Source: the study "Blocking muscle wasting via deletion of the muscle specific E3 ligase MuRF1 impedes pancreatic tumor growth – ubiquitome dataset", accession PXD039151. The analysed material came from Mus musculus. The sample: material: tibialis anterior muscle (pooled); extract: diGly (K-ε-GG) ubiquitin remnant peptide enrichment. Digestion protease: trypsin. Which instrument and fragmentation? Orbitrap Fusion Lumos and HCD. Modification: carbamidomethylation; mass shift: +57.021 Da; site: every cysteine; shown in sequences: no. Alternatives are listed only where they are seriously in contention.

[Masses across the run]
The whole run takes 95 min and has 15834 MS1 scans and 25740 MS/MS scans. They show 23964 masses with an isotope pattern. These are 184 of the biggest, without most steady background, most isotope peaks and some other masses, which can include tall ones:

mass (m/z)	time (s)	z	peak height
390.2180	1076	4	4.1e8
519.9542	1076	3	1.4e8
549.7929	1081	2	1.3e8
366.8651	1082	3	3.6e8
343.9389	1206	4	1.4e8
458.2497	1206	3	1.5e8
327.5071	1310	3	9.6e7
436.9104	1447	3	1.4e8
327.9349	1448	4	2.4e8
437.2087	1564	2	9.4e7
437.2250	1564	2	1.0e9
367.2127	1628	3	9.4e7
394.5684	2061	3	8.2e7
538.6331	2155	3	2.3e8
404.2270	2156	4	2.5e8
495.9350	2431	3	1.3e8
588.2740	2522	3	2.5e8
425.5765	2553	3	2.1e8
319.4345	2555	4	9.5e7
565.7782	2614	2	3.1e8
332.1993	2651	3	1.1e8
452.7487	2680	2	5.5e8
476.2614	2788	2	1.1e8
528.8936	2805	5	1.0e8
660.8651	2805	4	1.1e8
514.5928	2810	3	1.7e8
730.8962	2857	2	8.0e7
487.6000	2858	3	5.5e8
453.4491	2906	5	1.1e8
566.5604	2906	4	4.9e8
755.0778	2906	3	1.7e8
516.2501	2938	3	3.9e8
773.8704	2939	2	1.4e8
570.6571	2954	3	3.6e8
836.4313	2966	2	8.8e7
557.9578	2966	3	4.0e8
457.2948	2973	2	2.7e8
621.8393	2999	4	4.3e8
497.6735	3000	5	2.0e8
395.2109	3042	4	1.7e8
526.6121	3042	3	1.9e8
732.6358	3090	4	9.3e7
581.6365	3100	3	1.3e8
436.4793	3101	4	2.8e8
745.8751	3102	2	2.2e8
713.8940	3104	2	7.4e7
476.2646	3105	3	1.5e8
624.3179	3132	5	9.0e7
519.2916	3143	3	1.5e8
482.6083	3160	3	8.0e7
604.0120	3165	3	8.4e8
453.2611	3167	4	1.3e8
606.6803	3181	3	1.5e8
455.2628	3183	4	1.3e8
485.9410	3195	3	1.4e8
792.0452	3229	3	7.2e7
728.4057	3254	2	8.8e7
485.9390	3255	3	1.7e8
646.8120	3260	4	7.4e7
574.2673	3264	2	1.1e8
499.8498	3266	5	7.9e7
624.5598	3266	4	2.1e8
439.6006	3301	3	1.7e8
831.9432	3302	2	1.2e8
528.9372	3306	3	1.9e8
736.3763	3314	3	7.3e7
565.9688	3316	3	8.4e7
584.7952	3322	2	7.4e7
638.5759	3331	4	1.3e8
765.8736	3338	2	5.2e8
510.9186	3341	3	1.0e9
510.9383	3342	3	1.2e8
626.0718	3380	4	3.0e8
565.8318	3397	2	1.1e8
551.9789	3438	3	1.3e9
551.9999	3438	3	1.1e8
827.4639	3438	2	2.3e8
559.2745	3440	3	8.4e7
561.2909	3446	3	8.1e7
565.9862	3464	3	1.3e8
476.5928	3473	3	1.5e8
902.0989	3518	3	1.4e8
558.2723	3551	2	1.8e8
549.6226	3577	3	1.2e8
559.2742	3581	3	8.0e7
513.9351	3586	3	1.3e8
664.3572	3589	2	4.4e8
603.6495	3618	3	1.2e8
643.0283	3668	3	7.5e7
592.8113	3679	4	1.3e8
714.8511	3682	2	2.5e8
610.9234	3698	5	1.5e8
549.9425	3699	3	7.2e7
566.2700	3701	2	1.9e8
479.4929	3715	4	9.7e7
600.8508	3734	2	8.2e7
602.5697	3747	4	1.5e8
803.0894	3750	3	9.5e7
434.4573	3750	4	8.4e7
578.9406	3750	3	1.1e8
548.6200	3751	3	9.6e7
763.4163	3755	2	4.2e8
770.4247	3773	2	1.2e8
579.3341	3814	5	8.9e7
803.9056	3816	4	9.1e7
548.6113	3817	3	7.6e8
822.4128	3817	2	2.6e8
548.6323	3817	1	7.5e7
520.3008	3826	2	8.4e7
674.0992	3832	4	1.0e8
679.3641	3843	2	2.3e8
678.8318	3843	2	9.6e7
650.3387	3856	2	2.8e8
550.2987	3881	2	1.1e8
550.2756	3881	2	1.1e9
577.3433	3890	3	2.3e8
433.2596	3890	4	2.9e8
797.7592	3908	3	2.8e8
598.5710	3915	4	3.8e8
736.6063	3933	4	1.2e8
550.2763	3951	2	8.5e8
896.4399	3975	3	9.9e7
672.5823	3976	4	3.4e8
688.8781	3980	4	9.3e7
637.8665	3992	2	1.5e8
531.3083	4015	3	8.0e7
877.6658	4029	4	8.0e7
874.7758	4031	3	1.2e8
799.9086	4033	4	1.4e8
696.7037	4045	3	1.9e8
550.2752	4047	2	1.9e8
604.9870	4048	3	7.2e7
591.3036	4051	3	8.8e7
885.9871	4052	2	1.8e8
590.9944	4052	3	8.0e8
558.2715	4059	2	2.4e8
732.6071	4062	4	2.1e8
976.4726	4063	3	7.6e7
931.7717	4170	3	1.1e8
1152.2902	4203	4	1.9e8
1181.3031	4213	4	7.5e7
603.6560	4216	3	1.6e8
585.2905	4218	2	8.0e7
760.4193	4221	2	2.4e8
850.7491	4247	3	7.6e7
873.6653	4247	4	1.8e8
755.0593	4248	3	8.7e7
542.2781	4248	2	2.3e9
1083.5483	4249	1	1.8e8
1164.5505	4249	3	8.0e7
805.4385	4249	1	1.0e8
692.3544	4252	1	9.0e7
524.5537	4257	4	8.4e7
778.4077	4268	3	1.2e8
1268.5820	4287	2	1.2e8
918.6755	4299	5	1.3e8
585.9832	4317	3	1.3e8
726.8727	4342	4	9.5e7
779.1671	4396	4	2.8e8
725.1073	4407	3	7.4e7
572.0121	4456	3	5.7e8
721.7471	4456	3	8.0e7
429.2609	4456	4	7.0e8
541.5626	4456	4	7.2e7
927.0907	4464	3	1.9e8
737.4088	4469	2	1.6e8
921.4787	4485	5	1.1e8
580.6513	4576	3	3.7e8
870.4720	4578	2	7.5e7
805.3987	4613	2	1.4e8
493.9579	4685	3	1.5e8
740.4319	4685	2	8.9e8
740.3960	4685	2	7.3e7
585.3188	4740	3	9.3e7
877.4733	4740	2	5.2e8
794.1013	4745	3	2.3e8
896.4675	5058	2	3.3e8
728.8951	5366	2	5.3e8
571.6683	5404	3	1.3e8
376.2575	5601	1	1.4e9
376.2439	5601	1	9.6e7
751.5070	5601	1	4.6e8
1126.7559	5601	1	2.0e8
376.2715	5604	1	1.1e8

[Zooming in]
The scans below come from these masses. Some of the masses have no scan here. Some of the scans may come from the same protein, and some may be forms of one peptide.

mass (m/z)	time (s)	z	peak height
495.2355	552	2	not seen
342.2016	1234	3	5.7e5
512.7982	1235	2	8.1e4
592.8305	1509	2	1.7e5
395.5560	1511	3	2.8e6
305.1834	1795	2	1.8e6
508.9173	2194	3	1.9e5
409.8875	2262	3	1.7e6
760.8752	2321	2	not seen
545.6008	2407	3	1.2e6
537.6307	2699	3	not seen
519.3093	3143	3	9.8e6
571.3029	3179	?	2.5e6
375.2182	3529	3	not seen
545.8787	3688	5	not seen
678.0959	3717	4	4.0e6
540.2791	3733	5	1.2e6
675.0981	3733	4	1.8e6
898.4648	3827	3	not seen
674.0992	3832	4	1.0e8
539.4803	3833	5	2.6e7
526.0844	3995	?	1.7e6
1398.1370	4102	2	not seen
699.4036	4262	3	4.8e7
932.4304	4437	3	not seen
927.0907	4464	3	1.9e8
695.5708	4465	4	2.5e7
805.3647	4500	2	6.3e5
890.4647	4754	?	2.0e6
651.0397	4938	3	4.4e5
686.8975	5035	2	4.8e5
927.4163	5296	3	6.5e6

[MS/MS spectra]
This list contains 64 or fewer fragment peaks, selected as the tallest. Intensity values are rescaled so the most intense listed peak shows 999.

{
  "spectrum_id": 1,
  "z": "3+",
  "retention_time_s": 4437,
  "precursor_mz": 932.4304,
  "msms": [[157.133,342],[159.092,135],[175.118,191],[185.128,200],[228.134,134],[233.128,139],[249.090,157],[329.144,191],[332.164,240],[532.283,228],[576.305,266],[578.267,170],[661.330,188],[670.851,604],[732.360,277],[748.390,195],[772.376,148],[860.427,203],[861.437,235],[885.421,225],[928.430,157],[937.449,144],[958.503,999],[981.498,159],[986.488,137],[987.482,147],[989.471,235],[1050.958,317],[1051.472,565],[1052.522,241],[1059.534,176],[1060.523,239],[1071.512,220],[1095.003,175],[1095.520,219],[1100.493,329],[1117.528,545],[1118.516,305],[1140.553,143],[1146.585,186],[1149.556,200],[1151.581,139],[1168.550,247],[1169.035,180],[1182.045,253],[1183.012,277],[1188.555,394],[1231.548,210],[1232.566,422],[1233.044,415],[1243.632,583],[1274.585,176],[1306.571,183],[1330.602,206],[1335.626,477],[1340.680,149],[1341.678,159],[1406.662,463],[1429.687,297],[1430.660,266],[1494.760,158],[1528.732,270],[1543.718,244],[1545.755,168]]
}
Matched peaks: 175.118 is y1 +R; 532.283 is y5; 661.330 is y6 +E; 732.360 is y7 +A; 860.427 is y8 +Q; 989.471 is y9 +E; 1060.523 is y10 +A; 1117.528 is y11 +G; 1188.555 is y12 +A; 1335.626 is y13 +F; 1406.662 is y14 +A; 1543.718 is y15 +H; 772.376 is y15^2; 1050.958 is y19^2; 1100.493 is y20^2 +V; 1182.045 is y21^2 +Y; 1232.566 is y22^2 +T; 185.128 is b2 +AI; 332.164 is b3 +M[Oxidation]; 1183.012 is b21^2; 578.267 is b5-18; 157.133 is a2; 329.144 is int(AEQ)
Proposed peptide: AIM[Oxidation]TYVSCFYHAFAGAEQAETAANR
P(correct): 0.90
Source protein: Alpha-actinin-3 (Actn3, O88990) (or a close relative)
Further peaks fit a co-eluting peptide: FGISDHIDSVCVVVKLPYTTPGPPSTPWVSNVTR (4+), giving 576.305 is y5; 958.503 is y8; 1071.512 is b10; 1146.585 is y10; 1231.548 is b11; 1330.602 is b12; 1494.760 is y14

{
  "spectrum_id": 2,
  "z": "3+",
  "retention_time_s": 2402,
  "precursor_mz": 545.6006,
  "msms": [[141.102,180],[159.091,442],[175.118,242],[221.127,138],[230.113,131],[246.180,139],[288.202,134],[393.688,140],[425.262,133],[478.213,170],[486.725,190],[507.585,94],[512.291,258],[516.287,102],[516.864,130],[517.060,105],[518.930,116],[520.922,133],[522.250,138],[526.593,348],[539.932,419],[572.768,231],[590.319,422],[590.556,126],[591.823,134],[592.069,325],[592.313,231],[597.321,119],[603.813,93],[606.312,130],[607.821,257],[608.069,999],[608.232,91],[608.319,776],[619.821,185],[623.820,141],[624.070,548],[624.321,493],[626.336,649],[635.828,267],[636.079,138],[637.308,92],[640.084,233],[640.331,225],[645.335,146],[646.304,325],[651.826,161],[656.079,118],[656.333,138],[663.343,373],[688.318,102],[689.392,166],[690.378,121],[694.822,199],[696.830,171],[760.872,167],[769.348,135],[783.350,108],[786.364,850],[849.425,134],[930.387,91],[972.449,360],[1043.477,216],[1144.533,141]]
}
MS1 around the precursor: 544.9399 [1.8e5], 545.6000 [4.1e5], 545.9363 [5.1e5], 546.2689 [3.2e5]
Matched peaks: 175.118 is y1 +R; 288.202 is y2 +L; 425.262 is y3 +H; 512.291 is y4 +S; 626.336 is y5 +N; 786.364 is y6 +C; 393.688 is y6^2; 972.449 is y7 +W; 486.725 is y7^2; 1043.477 is y8 +A; 522.250 is y8^2; 1144.533 is y9 +T; 572.768 is y9^2; 646.304 is y10^2 +F; 696.830 is y11^2 +T; 592.313 is b4; 663.343 is b5 +A; 849.425 is b6 +W; 608.319 is y5-18; 769.348 is y6-17; 478.213 is y7-17^2; 637.308 is y10-18^2; 688.318 is y11-17^2; 645.335 is b5-18; 539.932 is precursor-17^3; 159.091 is immonium W
Proposed peptide: K[GG]TFTAWCNSHLR
P(correct): 0.99
Source protein: Alpha-actinin-3 (Actn3, O88990) (or a close relative)

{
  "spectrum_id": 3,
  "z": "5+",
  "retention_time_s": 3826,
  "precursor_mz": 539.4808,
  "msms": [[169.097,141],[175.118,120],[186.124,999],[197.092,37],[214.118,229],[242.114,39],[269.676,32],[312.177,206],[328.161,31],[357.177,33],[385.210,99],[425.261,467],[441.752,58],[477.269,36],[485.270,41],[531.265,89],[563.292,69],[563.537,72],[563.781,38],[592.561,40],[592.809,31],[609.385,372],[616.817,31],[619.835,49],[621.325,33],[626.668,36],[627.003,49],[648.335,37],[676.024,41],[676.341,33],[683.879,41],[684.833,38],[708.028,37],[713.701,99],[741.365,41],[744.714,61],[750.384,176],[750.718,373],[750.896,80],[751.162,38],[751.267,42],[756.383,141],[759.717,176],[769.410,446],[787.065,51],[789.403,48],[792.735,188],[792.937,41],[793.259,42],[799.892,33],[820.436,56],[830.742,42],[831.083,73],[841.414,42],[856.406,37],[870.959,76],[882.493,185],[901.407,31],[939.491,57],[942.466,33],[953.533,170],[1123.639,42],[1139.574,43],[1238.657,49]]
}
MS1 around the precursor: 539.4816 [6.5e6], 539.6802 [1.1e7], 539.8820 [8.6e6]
Matched peaks: 175.118 is y1 +R; 312.177 is y2 +H; 425.261 is y3 +I; 269.676 is y4^2 +L; 609.385 is y5 +A; 769.410 is y6 +C; 385.210 is y6^2; 882.493 is y7 +L; 441.752 is y7^2; 953.533 is y8 +A; 477.269 is y8^2; 1123.639 is y10 +GL; 1238.657 is y11 +D; 619.835 is y11^2; 683.879 is y12^2 +K; 820.436 is y14^2 +SW; 870.959 is y15^2 +T; 939.491 is y16^2 +H; 626.668 is y16^3; 713.701 is y18^3 +NF; 756.383 is y19^3 +Q; 789.403 is y20^3 +V; 214.118 is b2 +NV; 328.161 is b3 +N; 197.092 is b2-17; 186.124 is a2; 357.177 is int(DGLA); 627.003 is y16^3 13C
Proposed peptide: NVNVQNFHTSWKDGLALCALIHR
P(correct): 0.99
Source protein: Alpha-actinin-3 (Actn3, O88990)

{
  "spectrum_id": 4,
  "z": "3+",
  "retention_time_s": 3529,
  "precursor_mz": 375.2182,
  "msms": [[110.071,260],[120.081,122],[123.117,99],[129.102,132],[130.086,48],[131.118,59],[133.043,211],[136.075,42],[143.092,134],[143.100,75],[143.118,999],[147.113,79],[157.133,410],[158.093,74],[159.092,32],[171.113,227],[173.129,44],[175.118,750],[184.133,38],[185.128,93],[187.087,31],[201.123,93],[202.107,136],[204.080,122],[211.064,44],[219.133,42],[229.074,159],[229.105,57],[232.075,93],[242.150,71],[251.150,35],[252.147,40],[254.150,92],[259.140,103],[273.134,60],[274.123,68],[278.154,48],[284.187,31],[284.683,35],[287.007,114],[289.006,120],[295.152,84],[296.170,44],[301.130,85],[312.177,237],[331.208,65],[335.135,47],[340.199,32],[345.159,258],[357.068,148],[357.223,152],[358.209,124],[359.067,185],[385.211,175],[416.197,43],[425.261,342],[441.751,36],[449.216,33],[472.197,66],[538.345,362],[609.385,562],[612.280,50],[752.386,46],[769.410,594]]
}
Compared with scan 3, this peptide measures about 1569.73 Da lighter. Recurring here: scan 3's y1, y2, y3, y5, y6, y6^2 and y7^2.
Matched peaks: 175.118 is y1 +R; 312.177 is y2 +H; 425.261 is y3 +I; 538.345 is y4 +L; 609.385 is y5 +A; 769.410 is y6 +C; 385.211 is y6^2; 441.751 is y7^2 +L; 171.113 is b2 +GL; 242.150 is b3 +A; 158.093 is y1-17; 295.152 is y2-17; 752.386 is y6-17; 143.118 is a2; 157.133 is int(LA-28); 185.128 is int(LA); 204.080 is int(CA-28); 232.075 is int(CA); 251.150 is int(IH); 274.123 is int(LC); 345.159 is int(ALC); 416.197 is int(ALCA); 110.071 is immonium H; 133.043 is immonium C(cam)
Proposed peptide: GLALCALIHR
P(correct): 0.99
Source protein: Alpha-actinin-3 (Actn3, O88990) (or a close relative)

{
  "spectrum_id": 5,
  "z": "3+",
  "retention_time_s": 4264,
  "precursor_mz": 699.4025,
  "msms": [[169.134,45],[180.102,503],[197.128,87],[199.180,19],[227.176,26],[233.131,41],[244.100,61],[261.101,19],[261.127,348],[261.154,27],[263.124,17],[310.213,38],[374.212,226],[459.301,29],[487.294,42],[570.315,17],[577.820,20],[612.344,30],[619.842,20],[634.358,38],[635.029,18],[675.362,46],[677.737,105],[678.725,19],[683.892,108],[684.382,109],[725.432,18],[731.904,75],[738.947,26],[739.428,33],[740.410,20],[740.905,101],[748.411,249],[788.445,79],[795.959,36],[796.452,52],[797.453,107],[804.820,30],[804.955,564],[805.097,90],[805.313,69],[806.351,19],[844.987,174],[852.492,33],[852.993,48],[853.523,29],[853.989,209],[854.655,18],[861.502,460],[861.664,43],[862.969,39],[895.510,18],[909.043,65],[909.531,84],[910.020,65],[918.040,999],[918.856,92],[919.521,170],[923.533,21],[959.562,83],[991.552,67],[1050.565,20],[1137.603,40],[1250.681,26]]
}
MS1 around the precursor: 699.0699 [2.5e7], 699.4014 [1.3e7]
Matched peaks: 180.102 is y3^2 +PDK; 612.344 is y5 +PR; 725.432 is y6 +L; 577.820 is y10^2; 634.358 is y11^2 +I; 683.892 is y12^2 +V; 748.411 is y13^2 +E; 804.955 is y14^2 +L; 861.502 is y15^2 +L; 918.040 is y16^2 +L; 991.552 is y17^2 +M[Oxidation]; 261.127 is b2 +LM[Oxidation]; 374.212 is b3 +L; 487.294 is b4 +L; 1050.565 is y9-17; 1137.603 is y10-17; 1250.681 is y11-17; 795.959 is y14-18^2; 796.452 is y14-17^2; 852.492 is y15-18^2; 852.993 is y15-17^2; 909.043 is y16-18^2; 909.531 is y16-17^2; 959.562 is y17-64^2; 197.128 is b2-64; 310.213 is b3-64; 233.131 is a2; 459.301 is a4; 677.737 is precursor-64^3; 199.180 is int(LL-28); 227.176 is int(LL)
Proposed peptide: LM[Oxidation]LLLEVISGERLPRPDK selected as M+1
P(correct): 0.85
Competing matches: LM[Oxidation]LLLEVISGERLPKPDR selected as M+1 - 0.15
Different peptides fit this precursor.
Source protein: Alpha-actinin-3 (Actn3, O88990)

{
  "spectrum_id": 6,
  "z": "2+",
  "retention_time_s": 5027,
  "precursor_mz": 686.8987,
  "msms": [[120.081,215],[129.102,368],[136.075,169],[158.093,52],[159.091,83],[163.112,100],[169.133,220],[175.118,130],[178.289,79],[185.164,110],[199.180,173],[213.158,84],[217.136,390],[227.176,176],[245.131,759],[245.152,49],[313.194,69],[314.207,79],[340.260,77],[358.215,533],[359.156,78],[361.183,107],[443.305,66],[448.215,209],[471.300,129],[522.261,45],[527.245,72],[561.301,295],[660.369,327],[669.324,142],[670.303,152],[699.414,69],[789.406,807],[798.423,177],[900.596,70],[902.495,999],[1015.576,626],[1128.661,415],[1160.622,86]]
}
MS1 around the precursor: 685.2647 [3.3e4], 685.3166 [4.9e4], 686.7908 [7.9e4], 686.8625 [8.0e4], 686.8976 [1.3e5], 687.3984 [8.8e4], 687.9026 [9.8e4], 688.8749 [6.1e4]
Matched peaks: 175.118 is y1 +R; 361.183 is y3 +GE; 448.215 is y4 +S; 561.301 is y5 +I; 660.369 is y6 +V; 789.406 is y7 +E; 902.495 is y8 +L; 1015.576 is y9 +L; 1128.661 is y10 +L; 245.131 is b2 +LM; 358.215 is b3 +L; 471.300 is b4 +L; 158.093 is y1-17; 217.136 is a2; 443.305 is a4; 185.164 is int(VI-28); 199.180 is int(LL-28); 213.158 is int(VI); 227.176 is int(LL); 340.260 is int(LLL)
Proposed peptide: LMLLLEVISGER
P(correct): 0.99
Source protein: Alpha-actinin-3 (Actn3, O88990) (or a close relative)

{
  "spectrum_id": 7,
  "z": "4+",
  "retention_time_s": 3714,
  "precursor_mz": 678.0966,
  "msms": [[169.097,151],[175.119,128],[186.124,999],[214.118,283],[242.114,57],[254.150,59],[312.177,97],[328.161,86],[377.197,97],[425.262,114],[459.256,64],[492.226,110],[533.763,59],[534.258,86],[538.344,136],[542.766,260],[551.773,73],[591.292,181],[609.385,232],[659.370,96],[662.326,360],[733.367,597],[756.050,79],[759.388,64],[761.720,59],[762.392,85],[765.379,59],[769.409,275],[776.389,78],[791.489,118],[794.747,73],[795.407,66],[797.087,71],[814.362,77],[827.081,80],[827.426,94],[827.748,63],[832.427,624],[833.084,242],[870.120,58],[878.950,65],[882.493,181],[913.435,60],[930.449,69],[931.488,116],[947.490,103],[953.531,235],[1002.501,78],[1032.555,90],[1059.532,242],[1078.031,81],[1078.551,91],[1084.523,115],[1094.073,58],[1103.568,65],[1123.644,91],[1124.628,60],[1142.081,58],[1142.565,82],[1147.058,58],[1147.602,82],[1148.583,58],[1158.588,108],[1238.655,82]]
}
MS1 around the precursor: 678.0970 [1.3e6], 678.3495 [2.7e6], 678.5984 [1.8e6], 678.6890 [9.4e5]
Relative to scan 3, this peptide measures about 15.99 Da heavier. The peaks in common include that scan's y2, y3, y5, y6, y7, y8, y10 and y11. Moved by the same mass, divided by the ion's charge: scan 3's y15^2 to 878.950, y16^2 to 947.490, y19^3 to 761.720, y20^3 to 794.747.
Matched peaks: 175.119 is y1 +R; 312.177 is y2 +H; 425.262 is y3 +I; 538.344 is y4 +L; 609.385 is y5 +A; 769.409 is y6 +C; 882.493 is y7 +L; 953.531 is y8 +A; 1123.644 is y10 +GL; 1238.655 is y11 +D; 878.950 is y15^2; 947.490 is y16^2 +H; 1078.031 is y18^2 +NF; 1142.081 is y19^2 +Q; 761.720 is y19^3; 794.747 is y20^3 +V; 214.118 is b2 +NV; 328.161 is b3 +N; 186.124 is a2
Proposed peptide: NVNVQNFHTSW[Oxidation]KDGLALCALIHR
P(correct): 0.70
Source protein: Alpha-actinin-3 (Actn3, O88990), if the peptide is right

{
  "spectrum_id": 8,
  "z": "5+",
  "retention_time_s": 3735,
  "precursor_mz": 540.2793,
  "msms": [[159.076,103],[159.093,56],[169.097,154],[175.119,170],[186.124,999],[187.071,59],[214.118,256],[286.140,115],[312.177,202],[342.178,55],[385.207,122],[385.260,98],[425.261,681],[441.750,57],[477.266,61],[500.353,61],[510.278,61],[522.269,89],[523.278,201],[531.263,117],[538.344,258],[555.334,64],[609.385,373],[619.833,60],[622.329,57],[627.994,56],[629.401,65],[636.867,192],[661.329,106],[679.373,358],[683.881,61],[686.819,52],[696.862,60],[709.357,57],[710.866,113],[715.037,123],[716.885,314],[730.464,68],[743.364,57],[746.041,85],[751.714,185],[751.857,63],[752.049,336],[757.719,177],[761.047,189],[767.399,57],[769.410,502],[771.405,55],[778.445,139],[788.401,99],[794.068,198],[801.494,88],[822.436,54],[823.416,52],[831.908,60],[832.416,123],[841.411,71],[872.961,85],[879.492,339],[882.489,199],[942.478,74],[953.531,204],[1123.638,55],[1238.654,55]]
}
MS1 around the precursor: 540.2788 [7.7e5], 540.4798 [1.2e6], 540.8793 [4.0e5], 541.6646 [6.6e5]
Compared with scan 3, this peptide measures about 3.99 Da heavier. Recurring here: that scan's y7, y7^2, y8, y8^2, y10, y11, y11^2 and y12^2. Moved by the same mass, divided by the ion's charge: that scan's y14^2 to 822.436, y15^2 to 872.961, y16^3 to 627.994, y18^3 to 715.037, y19^3 to 757.719.
Matched peaks: 175.119 is y1 +R; 312.177 is y2 +H; 425.261 is y3 +I; 538.344 is y4 +L; 609.385 is y5 +A; 769.410 is y6 +C; 385.207 is y6^2; 882.489 is y7 +L; 441.750 is y7^2; 953.531 is y8 +A; 477.266 is y8^2; 1123.638 is y10 +GL; 1238.654 is y11 +D; 619.833 is y11^2; 683.881 is y12^2 +K; 822.436 is y14^2 +SW[Trp->Kynurenin]; 872.961 is y15^2 +T; 627.994 is y16^3 +H; 715.037 is y18^3 +NF; 757.719 is y19^3 +Q; 214.118 is b2 +NV; 186.124 is a2; 286.140 is int(DGL); 342.178 is int(NVQ); 159.093 is immonium W
Proposed peptide: NVNVQNFHTSW[Trp->Kynurenin]KDGLALCALIHR
P(correct): 0.85
Source protein: Alpha-actinin-3 (Actn3, O88990)

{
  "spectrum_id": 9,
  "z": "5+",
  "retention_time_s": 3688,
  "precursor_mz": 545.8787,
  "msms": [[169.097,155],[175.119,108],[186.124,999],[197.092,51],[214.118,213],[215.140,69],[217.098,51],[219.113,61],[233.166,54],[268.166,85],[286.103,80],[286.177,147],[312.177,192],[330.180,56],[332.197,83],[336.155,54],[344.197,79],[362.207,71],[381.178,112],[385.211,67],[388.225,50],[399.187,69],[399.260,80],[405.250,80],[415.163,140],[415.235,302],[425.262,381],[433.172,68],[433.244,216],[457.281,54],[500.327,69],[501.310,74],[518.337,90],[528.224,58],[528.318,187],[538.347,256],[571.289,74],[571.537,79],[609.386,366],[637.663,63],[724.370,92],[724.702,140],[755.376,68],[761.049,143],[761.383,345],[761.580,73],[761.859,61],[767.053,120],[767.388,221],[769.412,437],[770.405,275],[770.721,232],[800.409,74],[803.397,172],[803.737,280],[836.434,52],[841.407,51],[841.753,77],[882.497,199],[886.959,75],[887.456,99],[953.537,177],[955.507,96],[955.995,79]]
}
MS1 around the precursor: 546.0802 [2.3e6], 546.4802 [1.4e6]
Against scan 3, this peptide measures about 31.99 Da heavier. Shared peaks include scan 3's y1, y2, y3, y5, y6, y6^2, y7 and y8. Moved by the same mass, divided by the ion's charge: scan 3's y14^2 to 836.434, y15^2 to 886.959, y18^3 to 724.370, y19^3 to 767.053.
Matched peaks: 175.119 is y1 +R; 312.177 is y2 +H; 425.262 is y3 +I; 538.347 is y4 +L; 609.386 is y5 +A; 769.412 is y6 +C; 385.211 is y6^2; 882.497 is y7 +L; 953.537 is y8 +A; 836.434 is y14^2; 886.959 is y15^2 +T; 724.370 is y18^3 +NFH; 767.053 is y19^3 +Q; 214.118 is b2 +NV; 433.244 is y7-17^2; 197.092 is b2-17; 186.124 is a2; 724.702 is y18^3 13C; 767.388 is y19^3 13C; 887.456 is y15^2 13C
Proposed peptide: NVNVQNFHTSW[Dioxidation]KDGLALCALIHR
P(correct): 0.80
Source protein: Alpha-actinin-3 (Actn3, O88990), if the peptide is right

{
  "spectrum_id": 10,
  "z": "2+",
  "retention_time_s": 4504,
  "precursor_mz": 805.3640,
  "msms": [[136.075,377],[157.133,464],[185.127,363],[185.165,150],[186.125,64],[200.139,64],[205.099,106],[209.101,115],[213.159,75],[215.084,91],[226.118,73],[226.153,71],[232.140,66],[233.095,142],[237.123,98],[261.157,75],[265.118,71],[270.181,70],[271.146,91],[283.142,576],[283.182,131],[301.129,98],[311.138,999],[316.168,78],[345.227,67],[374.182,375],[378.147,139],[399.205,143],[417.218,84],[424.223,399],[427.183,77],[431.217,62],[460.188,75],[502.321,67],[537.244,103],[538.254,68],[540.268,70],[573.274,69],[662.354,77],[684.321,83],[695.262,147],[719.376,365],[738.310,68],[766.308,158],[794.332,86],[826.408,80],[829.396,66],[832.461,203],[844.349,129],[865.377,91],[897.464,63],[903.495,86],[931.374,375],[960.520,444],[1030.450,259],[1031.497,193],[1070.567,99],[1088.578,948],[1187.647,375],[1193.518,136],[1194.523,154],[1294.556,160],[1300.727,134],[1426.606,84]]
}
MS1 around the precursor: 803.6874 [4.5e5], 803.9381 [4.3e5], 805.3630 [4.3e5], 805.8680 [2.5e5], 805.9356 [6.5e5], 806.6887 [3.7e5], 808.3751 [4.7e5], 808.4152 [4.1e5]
Matched peaks: 237.123 is y2 +AF; 374.182 is y3 +H; 537.244 is y4 +Y; 684.321 is y5 +F; 844.349 is y6 +C; 931.374 is y7 +S; 1030.450 is y8 +V; 1193.518 is y9 +Y; 1294.556 is y10 +T; 185.127 is b2 +AI; 316.168 is b3 +M; 417.218 is b4 +T; 399.205 is b4-18; 1426.606 is b12-18; 157.133 is a2; 136.075 is immonium Y; 1194.523 is y9 13C
Proposed peptide: AIMTYVSCFYHAF
P(correct): 0.99
Source protein: Alpha-actinin-3 (Actn3, O88990) (or a close relative)

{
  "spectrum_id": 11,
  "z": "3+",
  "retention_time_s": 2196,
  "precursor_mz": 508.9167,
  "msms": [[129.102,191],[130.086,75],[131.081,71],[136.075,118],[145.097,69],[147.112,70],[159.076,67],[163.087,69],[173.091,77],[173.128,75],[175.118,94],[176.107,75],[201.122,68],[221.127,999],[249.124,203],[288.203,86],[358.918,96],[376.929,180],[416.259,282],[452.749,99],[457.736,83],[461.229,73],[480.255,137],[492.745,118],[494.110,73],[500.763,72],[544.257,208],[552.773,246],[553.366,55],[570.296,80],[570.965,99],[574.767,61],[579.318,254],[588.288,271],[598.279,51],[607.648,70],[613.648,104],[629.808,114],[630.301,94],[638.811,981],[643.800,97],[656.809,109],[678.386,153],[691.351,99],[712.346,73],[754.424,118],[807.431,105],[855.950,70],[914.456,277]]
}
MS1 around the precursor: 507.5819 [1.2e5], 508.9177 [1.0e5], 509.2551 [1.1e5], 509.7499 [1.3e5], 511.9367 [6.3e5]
Matched peaks: 147.112 is y1 +K; 553.366 is y4 +HLR; 754.424 is y6 +NS; 914.456 is y7 +C; 457.736 is y7^2; 552.773 is y8^2 +W[Trp->Kynurenin]; 588.288 is y9^2 +A; 638.811 is y10^2 +T; 712.346 is y11^2 +F; 249.124 is b2 +TF; 129.102 is y1-18; 130.086 is y1-17; 544.257 is y8-17^2; 629.808 is y10-18^2; 630.301 is y10-17^2; 221.127 is a2; 145.097 is int(TA-28); 173.091 is int(TA)
Proposed peptide: TFTAW[Trp->Kynurenin]CNSHLRK
P(correct): 0.90
Source protein: Alpha-actinin-3 (Actn3, O88990) (or a close relative)

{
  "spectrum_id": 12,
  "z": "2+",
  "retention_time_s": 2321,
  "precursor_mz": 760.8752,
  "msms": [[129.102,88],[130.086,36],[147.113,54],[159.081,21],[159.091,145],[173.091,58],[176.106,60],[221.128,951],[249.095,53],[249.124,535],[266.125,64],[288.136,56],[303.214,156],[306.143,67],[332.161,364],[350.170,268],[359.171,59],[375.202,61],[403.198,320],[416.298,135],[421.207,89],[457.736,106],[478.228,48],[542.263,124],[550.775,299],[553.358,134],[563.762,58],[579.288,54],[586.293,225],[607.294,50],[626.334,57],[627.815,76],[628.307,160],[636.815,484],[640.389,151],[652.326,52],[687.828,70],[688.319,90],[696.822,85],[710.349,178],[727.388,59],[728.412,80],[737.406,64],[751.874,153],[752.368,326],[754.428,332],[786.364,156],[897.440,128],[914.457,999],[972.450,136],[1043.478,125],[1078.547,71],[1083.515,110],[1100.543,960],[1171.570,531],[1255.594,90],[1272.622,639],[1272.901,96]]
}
Against scan 11, this peptide measures about 3.99 Da lighter. Shared peaks include that scan's b2, y1, y4, y6, y7 and y7^2. Shifted by that mass, divided by the ion's charge: that scan's y8^2 to 550.775, y9^2 to 586.293, y10^2 to 636.815, y11^2 to 710.349.
Matched peaks: 147.113 is y1 +K; 303.214 is y2 +R; 416.298 is y3 +L; 553.358 is y4 +H; 640.389 is y5 +S; 754.428 is y6 +N; 914.457 is y7 +C; 457.736 is y7^2; 1100.543 is y8 +W; 550.775 is y8^2; 1171.570 is y9 +A; 586.293 is y9^2; 1272.622 is y10 +T; 636.815 is y10^2; 710.349 is y11^2 +F; 249.124 is b2 +TF; 350.170 is b3 +T; 421.207 is b4 +A; 607.294 is b5 +W; 687.828 is b11^2; 129.102 is y1-18; 130.086 is y1-17; 737.406 is y6-17; 897.440 is y7-17; 1083.515 is y8-17; 542.263 is y8-17^2; 1255.594 is y10-17; 627.815 is y10-18^2; 628.307 is y10-17^2; 332.161 is b3-18; 403.198 is b4-18; 221.128 is a2; 751.874 is precursor-18^2; 752.368 is precursor-17^2; 173.091 is int(TA); 359.171 is int(TAW); 159.091 is immonium W
Proposed peptide: TFTAWCNSHLRK
P(correct): 0.99
Source protein: Alpha-actinin-3 (Actn3, O88990) (or a close relative)

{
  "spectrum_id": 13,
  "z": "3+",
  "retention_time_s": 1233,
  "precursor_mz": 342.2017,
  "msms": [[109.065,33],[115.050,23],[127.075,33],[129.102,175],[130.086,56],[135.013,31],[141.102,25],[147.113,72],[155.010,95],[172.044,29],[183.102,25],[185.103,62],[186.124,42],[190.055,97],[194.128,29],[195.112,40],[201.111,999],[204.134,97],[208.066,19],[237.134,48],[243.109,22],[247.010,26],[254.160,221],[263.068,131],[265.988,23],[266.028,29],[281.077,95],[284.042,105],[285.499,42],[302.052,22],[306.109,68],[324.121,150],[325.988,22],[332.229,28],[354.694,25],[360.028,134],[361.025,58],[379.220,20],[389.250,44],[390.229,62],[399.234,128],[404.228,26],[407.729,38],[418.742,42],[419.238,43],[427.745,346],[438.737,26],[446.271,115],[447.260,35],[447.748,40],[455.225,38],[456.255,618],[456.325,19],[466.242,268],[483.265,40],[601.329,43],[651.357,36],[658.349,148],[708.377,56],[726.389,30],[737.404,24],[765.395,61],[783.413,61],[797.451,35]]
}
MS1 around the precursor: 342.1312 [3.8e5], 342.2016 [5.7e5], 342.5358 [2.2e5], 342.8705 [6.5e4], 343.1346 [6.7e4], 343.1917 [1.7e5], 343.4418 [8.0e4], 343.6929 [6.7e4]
Matched peaks: 147.113 is y1 +K; 204.134 is y2 +G; 446.271 is y3 +K[GG]; 658.349 is y5 +PD; 407.729 is y6^2 +R; 456.255 is y7^2 +P; 129.102 is y1-18; 130.086 is y1-17; 186.124 is y2-18; 455.225 is int(PDK[GG]); 466.242 is int(PRPD); 708.377 is int(PRPDK[GG]); 765.395 is int(PRPDK[GG]G)
Proposed peptide: LPRPDK[GG]GK
P(correct): 0.99
Source protein: Alpha-actinin-3 (Actn3, O88990)

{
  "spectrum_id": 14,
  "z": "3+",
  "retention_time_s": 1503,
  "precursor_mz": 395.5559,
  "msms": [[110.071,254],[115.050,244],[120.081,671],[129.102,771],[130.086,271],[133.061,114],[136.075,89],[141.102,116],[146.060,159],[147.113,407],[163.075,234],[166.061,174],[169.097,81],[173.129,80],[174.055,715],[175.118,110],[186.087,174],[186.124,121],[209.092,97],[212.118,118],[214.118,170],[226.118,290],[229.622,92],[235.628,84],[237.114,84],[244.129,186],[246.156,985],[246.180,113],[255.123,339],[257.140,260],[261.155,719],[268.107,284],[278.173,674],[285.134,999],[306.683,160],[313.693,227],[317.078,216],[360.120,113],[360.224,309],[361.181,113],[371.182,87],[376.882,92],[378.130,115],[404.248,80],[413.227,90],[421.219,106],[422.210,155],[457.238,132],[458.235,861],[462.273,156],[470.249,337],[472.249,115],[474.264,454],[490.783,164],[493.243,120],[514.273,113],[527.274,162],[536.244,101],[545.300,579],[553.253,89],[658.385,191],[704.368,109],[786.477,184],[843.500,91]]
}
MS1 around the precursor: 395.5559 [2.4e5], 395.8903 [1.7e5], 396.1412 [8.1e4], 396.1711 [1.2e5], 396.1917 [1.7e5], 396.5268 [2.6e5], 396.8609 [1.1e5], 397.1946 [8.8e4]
Matched peaks: 147.113 is y1 +K; 261.155 is y2 +N; 360.224 is y3 +V; 474.264 is y4 +N; 545.300 is y5 +A; 658.385 is y6 +I; 285.134 is b2 +FH; 527.274 is b3 +K[GG]; 413.227 is b6^2 +IAN; 129.102 is y1-18; 130.086 is y1-17; 244.129 is y2-17; 457.238 is y4-17; 257.140 is a2; 110.071 is immonium H; 120.081 is immonium F
Proposed peptide: FHK[GG]IANVNK
P(correct): 0.99
Source protein: Alpha-actinin-3 (Actn3, O88990) (or a close relative)

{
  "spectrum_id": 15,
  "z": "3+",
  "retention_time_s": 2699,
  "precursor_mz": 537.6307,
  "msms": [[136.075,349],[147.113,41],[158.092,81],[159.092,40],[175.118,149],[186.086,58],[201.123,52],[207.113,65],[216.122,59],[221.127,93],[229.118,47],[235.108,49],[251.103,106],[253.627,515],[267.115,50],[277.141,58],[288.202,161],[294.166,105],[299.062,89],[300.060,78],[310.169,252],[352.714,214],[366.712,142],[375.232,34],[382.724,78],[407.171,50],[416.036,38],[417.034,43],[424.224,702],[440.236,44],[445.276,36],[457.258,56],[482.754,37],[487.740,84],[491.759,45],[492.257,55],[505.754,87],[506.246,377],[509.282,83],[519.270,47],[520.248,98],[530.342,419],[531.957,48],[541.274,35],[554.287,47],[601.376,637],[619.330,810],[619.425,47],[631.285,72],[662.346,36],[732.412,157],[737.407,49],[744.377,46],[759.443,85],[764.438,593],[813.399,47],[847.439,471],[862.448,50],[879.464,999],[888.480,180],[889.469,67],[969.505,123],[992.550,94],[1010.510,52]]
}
Matched peaks: 175.118 is y1 +R; 288.202 is y2 +L; 530.342 is y3 +K[GG]; 601.376 is y4 +A; 764.438 is y5 +Y; 382.724 is y5^2; 879.464 is y6 +D; 440.236 is y6^2; 992.550 is y7 +I; 737.407 is y11^2; 294.166 is b2 +HR; 506.246 is b4 +PD; 253.627 is b4^2; 619.330 is b5 +L; 310.169 is b5^2; 732.412 is b6 +I; 366.712 is b6^2; 847.439 is b7 +D; 424.224 is b7^2; 1010.510 is b8 +Y; 505.754 is b8^2; 541.274 is b9^2 +A; 662.346 is b10^2 +K[GG]; 158.092 is y1-17; 862.448 is y6-17; 277.141 is b2-17; 531.957 is precursor-17^3; 201.123 is int(DL-28); 207.113 is int(YA-28); 229.118 is int(DL); 235.108 is int(YA); 136.075 is immonium Y
Proposed peptide: HRPDLIDYAK[GG]LR
P(correct): 0.99
Source protein: Alpha-actinin-3 (Actn3, O88990)

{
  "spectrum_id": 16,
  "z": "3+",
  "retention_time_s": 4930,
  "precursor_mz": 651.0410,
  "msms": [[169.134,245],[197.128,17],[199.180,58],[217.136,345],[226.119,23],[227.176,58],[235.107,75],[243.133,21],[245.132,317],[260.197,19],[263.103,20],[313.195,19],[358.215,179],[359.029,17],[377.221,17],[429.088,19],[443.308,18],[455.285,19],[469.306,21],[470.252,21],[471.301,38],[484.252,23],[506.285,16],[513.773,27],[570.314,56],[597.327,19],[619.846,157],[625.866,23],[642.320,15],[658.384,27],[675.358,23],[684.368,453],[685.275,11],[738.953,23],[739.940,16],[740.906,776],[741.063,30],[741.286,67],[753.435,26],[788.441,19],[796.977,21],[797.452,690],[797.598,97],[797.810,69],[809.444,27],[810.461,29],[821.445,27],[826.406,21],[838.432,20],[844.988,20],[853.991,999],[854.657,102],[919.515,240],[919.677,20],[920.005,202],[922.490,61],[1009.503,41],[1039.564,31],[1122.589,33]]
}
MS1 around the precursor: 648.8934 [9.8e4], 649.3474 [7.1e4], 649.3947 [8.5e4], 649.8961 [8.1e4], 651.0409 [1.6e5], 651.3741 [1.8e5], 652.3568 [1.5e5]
Relative to scan 6, the neutral mass is about 578.32 Da heavier. Shared peaks include scan 6's b2, b3 and b4. Moved by the same mass: scan 6's y1 to 753.435 (y6 here).
Matched peaks: 484.252 is y4; 597.327 is y5 +L; 753.435 is y6 +R; 377.221 is y6^2; 470.252 is y8^2 +GE; 513.773 is y9^2 +S; 570.314 is y10^2 +I; 619.846 is y11^2 +V; 684.368 is y12^2 +E; 740.906 is y13^2 +L; 797.452 is y14^2 +L; 853.991 is y15^2 +L; 919.515 is y16^2 +M; 245.132 is b2 +LM; 358.215 is b3 +L; 471.301 is b4 +L; 1009.503 is y9-17; 1122.589 is y10-17; 675.358 is y12-18^2; 788.441 is y14-18^2; 844.988 is y15-18^2; 217.136 is a2; 443.308 is a4; 199.180 is int(LL-28); 227.176 is int(LL); 243.133 is int(LE); 455.285 is int(LLEV)
Proposed peptide: LMLLLEVISGERLPRPD
P(correct): 0.99
Source protein: Alpha-actinin-3 (Actn3, O88990)

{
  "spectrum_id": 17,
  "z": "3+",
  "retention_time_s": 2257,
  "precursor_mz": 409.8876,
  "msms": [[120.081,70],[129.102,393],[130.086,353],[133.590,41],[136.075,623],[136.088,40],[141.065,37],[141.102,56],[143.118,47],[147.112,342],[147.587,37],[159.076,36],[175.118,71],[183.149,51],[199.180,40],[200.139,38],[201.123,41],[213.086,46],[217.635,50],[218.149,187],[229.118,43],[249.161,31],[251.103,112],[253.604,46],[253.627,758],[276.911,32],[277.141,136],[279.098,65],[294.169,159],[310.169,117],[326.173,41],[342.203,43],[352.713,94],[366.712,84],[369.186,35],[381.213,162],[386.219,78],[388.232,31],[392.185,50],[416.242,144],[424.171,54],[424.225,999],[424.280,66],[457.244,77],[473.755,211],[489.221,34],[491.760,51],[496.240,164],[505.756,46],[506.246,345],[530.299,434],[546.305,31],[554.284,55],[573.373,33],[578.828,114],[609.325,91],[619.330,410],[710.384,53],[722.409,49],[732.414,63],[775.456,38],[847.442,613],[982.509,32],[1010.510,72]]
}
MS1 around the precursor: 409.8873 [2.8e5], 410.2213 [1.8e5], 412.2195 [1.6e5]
Against scan 15, the neutral mass is about 383.23 Da lighter. Recurring here: scan 15's b5, b5^2, b6, b6^2, b7, b7^2, b8 and b8^2. Moved by the same mass: that scan's y3 to 147.112 (y1 here), y4 to 218.149 (y2 here), y5 to 381.213 (y3 here), y6 to 496.240 (y4 here), y7 to 609.325 (y5 here).
Matched peaks: 147.112 is y1 +K; 218.149 is y2 +A; 381.213 is y3 +Y; 496.240 is y4 +D; 609.325 is y5 +I; 722.409 is y6 +L; 294.169 is b2 +HR; 147.587 is b2^2; 506.246 is b4 +PD; 253.627 is b4^2; 619.330 is b5 +L; 310.169 is b5^2; 732.414 is b6 +I; 366.712 is b6^2; 847.442 is b7 +D; 424.225 is b7^2; 1010.510 is b8 +Y; 505.756 is b8^2; 129.102 is y1-18; 130.086 is y1-17; 200.139 is y2-18; 201.123 is y2-17; 277.141 is b2-17; 489.221 is b4-17; 982.509 is a8; 213.086 is int(PD); 229.118 is int(DL); 251.103 is int(DY-28); 279.098 is int(DY); 326.173 is int(PDL); 342.203 is int(DLI); 369.186 is int(RPD); 554.284 is int(PDLID); 136.075 is immonium Y
Proposed peptide: HRPDLIDYAK
P(correct): 0.99
Source protein: Alpha-actinin-3 (Actn3, O88990)

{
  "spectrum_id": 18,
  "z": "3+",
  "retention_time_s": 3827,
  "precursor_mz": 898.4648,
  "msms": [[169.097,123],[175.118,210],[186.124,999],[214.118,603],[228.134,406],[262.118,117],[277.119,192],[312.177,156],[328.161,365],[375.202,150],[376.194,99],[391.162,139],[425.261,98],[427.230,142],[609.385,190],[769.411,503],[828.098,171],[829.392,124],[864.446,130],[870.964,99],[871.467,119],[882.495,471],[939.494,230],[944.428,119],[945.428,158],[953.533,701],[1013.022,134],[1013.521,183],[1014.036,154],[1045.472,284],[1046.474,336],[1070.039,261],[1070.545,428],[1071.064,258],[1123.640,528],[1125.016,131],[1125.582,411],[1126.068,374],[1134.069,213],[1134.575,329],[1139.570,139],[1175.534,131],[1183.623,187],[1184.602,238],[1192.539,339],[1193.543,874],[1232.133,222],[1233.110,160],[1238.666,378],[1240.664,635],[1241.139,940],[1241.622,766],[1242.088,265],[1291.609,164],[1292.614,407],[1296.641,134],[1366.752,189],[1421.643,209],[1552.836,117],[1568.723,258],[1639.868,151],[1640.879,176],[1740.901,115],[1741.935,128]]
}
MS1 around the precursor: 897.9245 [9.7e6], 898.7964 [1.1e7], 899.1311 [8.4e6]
The same neutral mass as scan 3, in a different charge state and at about the same time. Shared peaks include scan 3's y5, y6, y7, y8, y10, y11, y15^2 and y16^2.
Matched peaks: 175.118 is y1 +R; 312.177 is y2 +H; 425.261 is y3 +I; 609.385 is y5 +AL; 769.411 is y6 +C; 882.495 is y7 +L; 953.533 is y8 +A; 1123.640 is y10 +GL; 1238.666 is y11 +D; 1366.752 is y12 +K; 1552.836 is y13 +W; 1639.868 is y14 +S; 1740.901 is y15 +T; 870.964 is y15^2; 939.494 is y16^2 +H; 1013.022 is y17^2 +F; 1070.039 is y18^2 +N; 1134.069 is y19^2 +Q; 214.118 is b2 +NV; 328.161 is b3 +N; 427.230 is b4 +V; 186.124 is a2; 262.118 is int(NF); 871.467 is y15^2 13C; 1013.521 is y17^2 13C; 1070.545 is y18^2 13C; 1134.575 is y19^2 13C; 1640.879 is y14 13C
Proposed peptide: NVNVQNFHTSWKDGLALCALIHR
P(correct): 0.99
Source protein: Alpha-actinin-3 (Actn3, O88990)
Further peaks fit a co-eluting peptide: INFEVFTDTTYESTK (2+), giving 228.134 is b2; 375.202 is b3; 829.392 is y7; 1045.472 is y9; 1192.539 is y10; 1291.609 is y11

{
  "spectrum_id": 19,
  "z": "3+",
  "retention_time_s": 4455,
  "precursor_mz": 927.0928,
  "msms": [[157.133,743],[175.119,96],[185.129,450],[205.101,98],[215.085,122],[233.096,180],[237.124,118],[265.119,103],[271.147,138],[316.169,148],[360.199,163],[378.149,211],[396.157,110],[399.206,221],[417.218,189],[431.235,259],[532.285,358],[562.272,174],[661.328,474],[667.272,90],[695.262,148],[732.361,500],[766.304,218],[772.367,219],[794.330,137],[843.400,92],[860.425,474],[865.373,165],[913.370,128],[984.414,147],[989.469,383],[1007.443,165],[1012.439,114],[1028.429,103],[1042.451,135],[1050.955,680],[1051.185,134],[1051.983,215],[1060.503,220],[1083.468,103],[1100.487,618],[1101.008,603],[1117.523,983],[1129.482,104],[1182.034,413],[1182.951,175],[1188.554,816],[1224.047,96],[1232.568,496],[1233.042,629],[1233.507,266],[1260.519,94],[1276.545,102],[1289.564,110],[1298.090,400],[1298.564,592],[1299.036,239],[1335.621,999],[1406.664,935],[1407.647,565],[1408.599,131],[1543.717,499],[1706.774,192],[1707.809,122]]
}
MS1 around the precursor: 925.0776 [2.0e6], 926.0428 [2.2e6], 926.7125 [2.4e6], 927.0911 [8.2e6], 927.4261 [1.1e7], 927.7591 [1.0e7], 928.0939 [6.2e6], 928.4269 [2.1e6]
Relative to scan 1, the neutral mass is about 16.01 Da lighter. The peaks in common include scan 1's y13, y14, y15, y15^2, y19^2, y20^2, y21^2 and y22^2.
Matched peaks: 175.119 is y1 +R; 360.199 is y3 +AN; 431.235 is y4 +A; 532.285 is y5 +T; 661.328 is y6 +E; 732.361 is y7 +A; 860.425 is y8 +Q; 989.469 is y9 +E; 1060.503 is y10 +A; 1117.523 is y11 +G; 1188.554 is y12 +A; 1335.621 is y13 +F; 1406.664 is y14 +A; 1543.717 is y15 +H; 772.367 is y15^2; 1706.774 is y16 +Y; 1007.443 is y18^2 +CF; 1050.955 is y19^2 +S; 1100.487 is y20^2 +V; 1182.034 is y21^2 +Y; 1232.568 is y22^2 +T; 1298.090 is y23^2 +M; 185.129 is b2 +AI; 316.169 is b3 +M; 417.218 is b4 +T; 843.400 is y8-17; 1042.451 is y19-17^2; 1224.047 is y22-17^2; 1289.564 is y23-17^2; 399.206 is b4-18; 562.272 is b5-18; 157.133 is a2; 205.101 is int(MT-28); 215.085 is int(MT-18); 233.096 is int(MT); 237.124 is int(TY-28); 265.119 is int(TY); 378.149 is int(MTY-18); 396.157 is int(MTY)
Proposed peptide: AIMTYVSCFYHAFAGAEQAETAANR
P(correct): 0.99
Source protein: Alpha-actinin-3 (Actn3, O88990) (or a close relative)

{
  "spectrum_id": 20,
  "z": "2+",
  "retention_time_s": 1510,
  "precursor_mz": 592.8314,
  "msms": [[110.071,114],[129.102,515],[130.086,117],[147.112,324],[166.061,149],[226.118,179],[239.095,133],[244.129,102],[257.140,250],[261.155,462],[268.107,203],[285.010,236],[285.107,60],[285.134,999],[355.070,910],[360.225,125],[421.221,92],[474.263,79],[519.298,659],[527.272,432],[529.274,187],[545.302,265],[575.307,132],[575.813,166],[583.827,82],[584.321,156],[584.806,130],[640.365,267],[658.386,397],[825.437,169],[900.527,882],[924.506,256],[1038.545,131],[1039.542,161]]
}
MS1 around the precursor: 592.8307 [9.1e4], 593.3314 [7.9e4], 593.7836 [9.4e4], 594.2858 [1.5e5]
Same neutral mass as scan 14, in a different charge state and at about the same time. Shared peaks include scan 14's b2, b3, y1, y2, y3, y4, y5 and y6.
Matched peaks: 147.112 is y1 +K; 261.155 is y2 +N; 360.225 is y3 +V; 474.263 is y4 +N; 545.302 is y5 +A; 658.386 is y6 +I; 900.527 is y7 +K[GG]; 519.298 is y8^2 +H; 285.134 is b2 +FH; 527.272 is b3 +K[GG]; 640.365 is b4 +I; 825.437 is b6 +AN; 924.506 is b7 +V; 1038.545 is b8 +N; 129.102 is y1-18; 130.086 is y1-17; 244.129 is y2-17; 257.140 is a2; 583.827 is precursor-18^2; 584.321 is precursor-17^2; 110.071 is immonium H; 1039.542 is b8 13C
Proposed peptide: FHK[GG]IANVNK
P(correct): 0.99
Source protein: Alpha-actinin-3 (Actn3, O88990) (or a close relative)

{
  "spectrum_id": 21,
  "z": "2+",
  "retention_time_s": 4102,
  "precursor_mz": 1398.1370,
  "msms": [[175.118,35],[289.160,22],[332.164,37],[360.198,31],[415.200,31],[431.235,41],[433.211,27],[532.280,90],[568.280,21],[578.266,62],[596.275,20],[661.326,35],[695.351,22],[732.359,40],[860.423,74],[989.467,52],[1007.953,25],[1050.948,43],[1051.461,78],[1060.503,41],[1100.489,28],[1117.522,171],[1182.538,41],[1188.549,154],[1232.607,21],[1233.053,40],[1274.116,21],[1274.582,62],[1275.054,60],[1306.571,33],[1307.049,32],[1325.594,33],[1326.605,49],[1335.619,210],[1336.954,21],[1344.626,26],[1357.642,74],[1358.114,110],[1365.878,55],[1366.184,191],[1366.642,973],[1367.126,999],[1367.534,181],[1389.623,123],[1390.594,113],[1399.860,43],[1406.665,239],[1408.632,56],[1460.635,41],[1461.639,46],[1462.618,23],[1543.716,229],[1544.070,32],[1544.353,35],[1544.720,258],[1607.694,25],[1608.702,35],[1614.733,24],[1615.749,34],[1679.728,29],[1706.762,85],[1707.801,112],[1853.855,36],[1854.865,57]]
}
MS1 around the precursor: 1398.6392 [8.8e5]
Same neutral mass as scan 1, in a different charge state, but 6 min earlier. Shared peaks include that scan's y10, y11, y12, y13, y14, y15, y19^2 and y20^2.
Matched peaks: 175.118 is y1 +R; 289.160 is y2 +N; 360.198 is y3 +A; 431.235 is y4 +A; 532.280 is y5 +T; 661.326 is y6 +E; 732.359 is y7 +A; 860.423 is y8 +Q; 989.467 is y9 +E; 1060.503 is y10 +A; 1117.522 is y11 +G; 1188.549 is y12 +A; 1335.619 is y13 +F; 1406.665 is y14 +A; 1543.716 is y15 +H; 1706.762 is y16 +Y; 1853.855 is y17 +F; 1050.948 is y19^2 +SC; 1100.489 is y20^2 +V; 332.164 is b3 +AIM[Oxidation]; 433.211 is b4 +T; 596.275 is b5 +Y; 695.351 is b6 +V; 1460.635 is b12; 1607.694 is b13 +F; 415.200 is b4-18; 578.266 is b5-18; 1325.594 is b11-64; 1614.733 is b14-64; 568.280 is a5; 1326.605 is b11-64 13C; 1461.639 is b12 13C; 1544.720 is y15 13C; 1608.702 is b13 13C; 1615.749 is b14-64 13C; 1854.865 is y17 13C
Proposed peptide: AIM[Oxidation]TYVSCFYHAFAGAEQAETAANR
P(correct): 0.99
Source protein: Alpha-actinin-3 (Actn3, O88990) (or a close relative)

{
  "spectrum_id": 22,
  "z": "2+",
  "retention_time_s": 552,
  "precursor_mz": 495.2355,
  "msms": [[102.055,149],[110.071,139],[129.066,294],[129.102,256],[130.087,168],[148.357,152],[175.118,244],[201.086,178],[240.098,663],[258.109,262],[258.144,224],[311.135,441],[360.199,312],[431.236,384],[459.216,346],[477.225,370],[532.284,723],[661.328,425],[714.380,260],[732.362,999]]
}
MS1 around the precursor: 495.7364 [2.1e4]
Compared with scan 19, the neutral mass is about 1789.80 Da lighter. The peaks in common include that scan's y1, y3, y4, y5, y6 and y7.
Matched peaks: 175.118 is y1 +R; 360.199 is y3 +AN; 431.236 is y4 +A; 532.284 is y5 +T; 661.328 is y6 +E; 732.362 is y7 +A; 258.109 is b2 +EQ; 240.098 is b2-18; 311.135 is b3-18; 102.055 is a1; 201.086 is int(AE)
Proposed peptide: EQAETAANR
P(correct): 0.99
Source protein: Alpha-actinin-3 (Actn3, O88990) (or a close relative)

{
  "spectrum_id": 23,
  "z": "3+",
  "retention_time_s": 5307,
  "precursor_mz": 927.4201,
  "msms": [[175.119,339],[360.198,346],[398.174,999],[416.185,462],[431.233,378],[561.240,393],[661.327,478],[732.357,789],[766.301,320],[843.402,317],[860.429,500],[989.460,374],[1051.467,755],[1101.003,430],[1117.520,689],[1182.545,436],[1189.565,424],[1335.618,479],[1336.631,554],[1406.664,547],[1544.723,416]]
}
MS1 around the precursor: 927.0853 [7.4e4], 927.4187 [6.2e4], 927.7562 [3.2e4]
Matched peaks: -
Proposed peptide: no peptide assigned

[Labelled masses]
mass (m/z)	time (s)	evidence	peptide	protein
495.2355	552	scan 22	EQAETAANR	Actn3 (or a close relative)
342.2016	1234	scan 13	LPRPDK[GG]GK	Actn3
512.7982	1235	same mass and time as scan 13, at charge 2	LPRPDK[GG]GK	Actn3
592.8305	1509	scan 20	FHK[GG]IANVNK	Actn3 (or a close relative)
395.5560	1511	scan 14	FHK[GG]IANVNK	Actn3 (or a close relative)
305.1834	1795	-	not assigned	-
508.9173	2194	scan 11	TFTAW[Trp->Kynurenin]CNSHLRK	Actn3 (or a close relative)
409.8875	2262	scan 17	HRPDLIDYAK	Actn3
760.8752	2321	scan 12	TFTAWCNSHLRK	Actn3 (or a close relative)
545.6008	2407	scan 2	K[GG]TFTAWCNSHLR	Actn3 (or a close relative)
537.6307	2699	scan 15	HRPDLIDYAK[GG]LR	Actn3
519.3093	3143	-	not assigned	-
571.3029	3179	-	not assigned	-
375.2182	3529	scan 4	GLALCALIHR	Actn3 (or a close relative)
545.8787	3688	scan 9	NVNVQNFHTSW[Dioxidation]KDGLALCALIHR (uncertain)	Actn3, if the peptide is right
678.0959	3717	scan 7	NVNVQNFHTSW[Oxidation]KDGLALCALIHR (uncertain)	Actn3, if the peptide is right
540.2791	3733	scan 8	NVNVQNFHTSW[Trp->Kynurenin]KDGLALCALIHR	Actn3
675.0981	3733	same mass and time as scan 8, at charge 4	NVNVQNFHTSW[Trp->Kynurenin]KDGLALCALIHR	Actn3
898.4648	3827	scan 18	NVNVQNFHTSWKDGLALCALIHR	Actn3
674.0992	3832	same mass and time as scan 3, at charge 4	NVNVQNFHTSWKDGLALCALIHR	Actn3
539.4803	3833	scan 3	NVNVQNFHTSWKDGLALCALIHR	Actn3
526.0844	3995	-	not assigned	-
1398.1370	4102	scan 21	AIM[Oxidation]TYVSCFYHAFAGAEQAETAANR	Actn3 (or a close relative)
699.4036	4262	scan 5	LM[Oxidation]LLLEVISGERLPRPDK selected as M+1	Actn3
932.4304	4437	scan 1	AIM[Oxidation]TYVSCFYHAFAGAEQAETAANR	Actn3 (or a close relative)
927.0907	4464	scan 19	AIMTYVSCFYHAFAGAEQAETAANR	Actn3 (or a close relative)
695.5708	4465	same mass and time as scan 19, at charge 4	AIMTYVSCFYHAFAGAEQAETAANR	Actn3 (or a close relative)
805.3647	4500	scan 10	AIMTYVSCFYHAF	Actn3 (or a close relative)
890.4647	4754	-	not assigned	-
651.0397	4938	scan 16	LMLLLEVISGERLPRPD	Actn3
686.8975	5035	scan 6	LMLLLEVISGER	Actn3 (or a close relative)
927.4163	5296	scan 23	not assigned	-

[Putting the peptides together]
- Scans 1, 2, 3, 4, 5, 6, 8, 10, 11, 12, 13, 14, 15, 16, 17, 18, 19, 20, 21 and 22: 14 peptides of Alpha-actinin-3 (Actn3, O88990). These scans cover residues 48-60, 78-97, 100-108, 176-210 and 250-274 of its 900 residues. 8 of the peptides could also come from a close relative. Scans 7 and 9 may belong here too.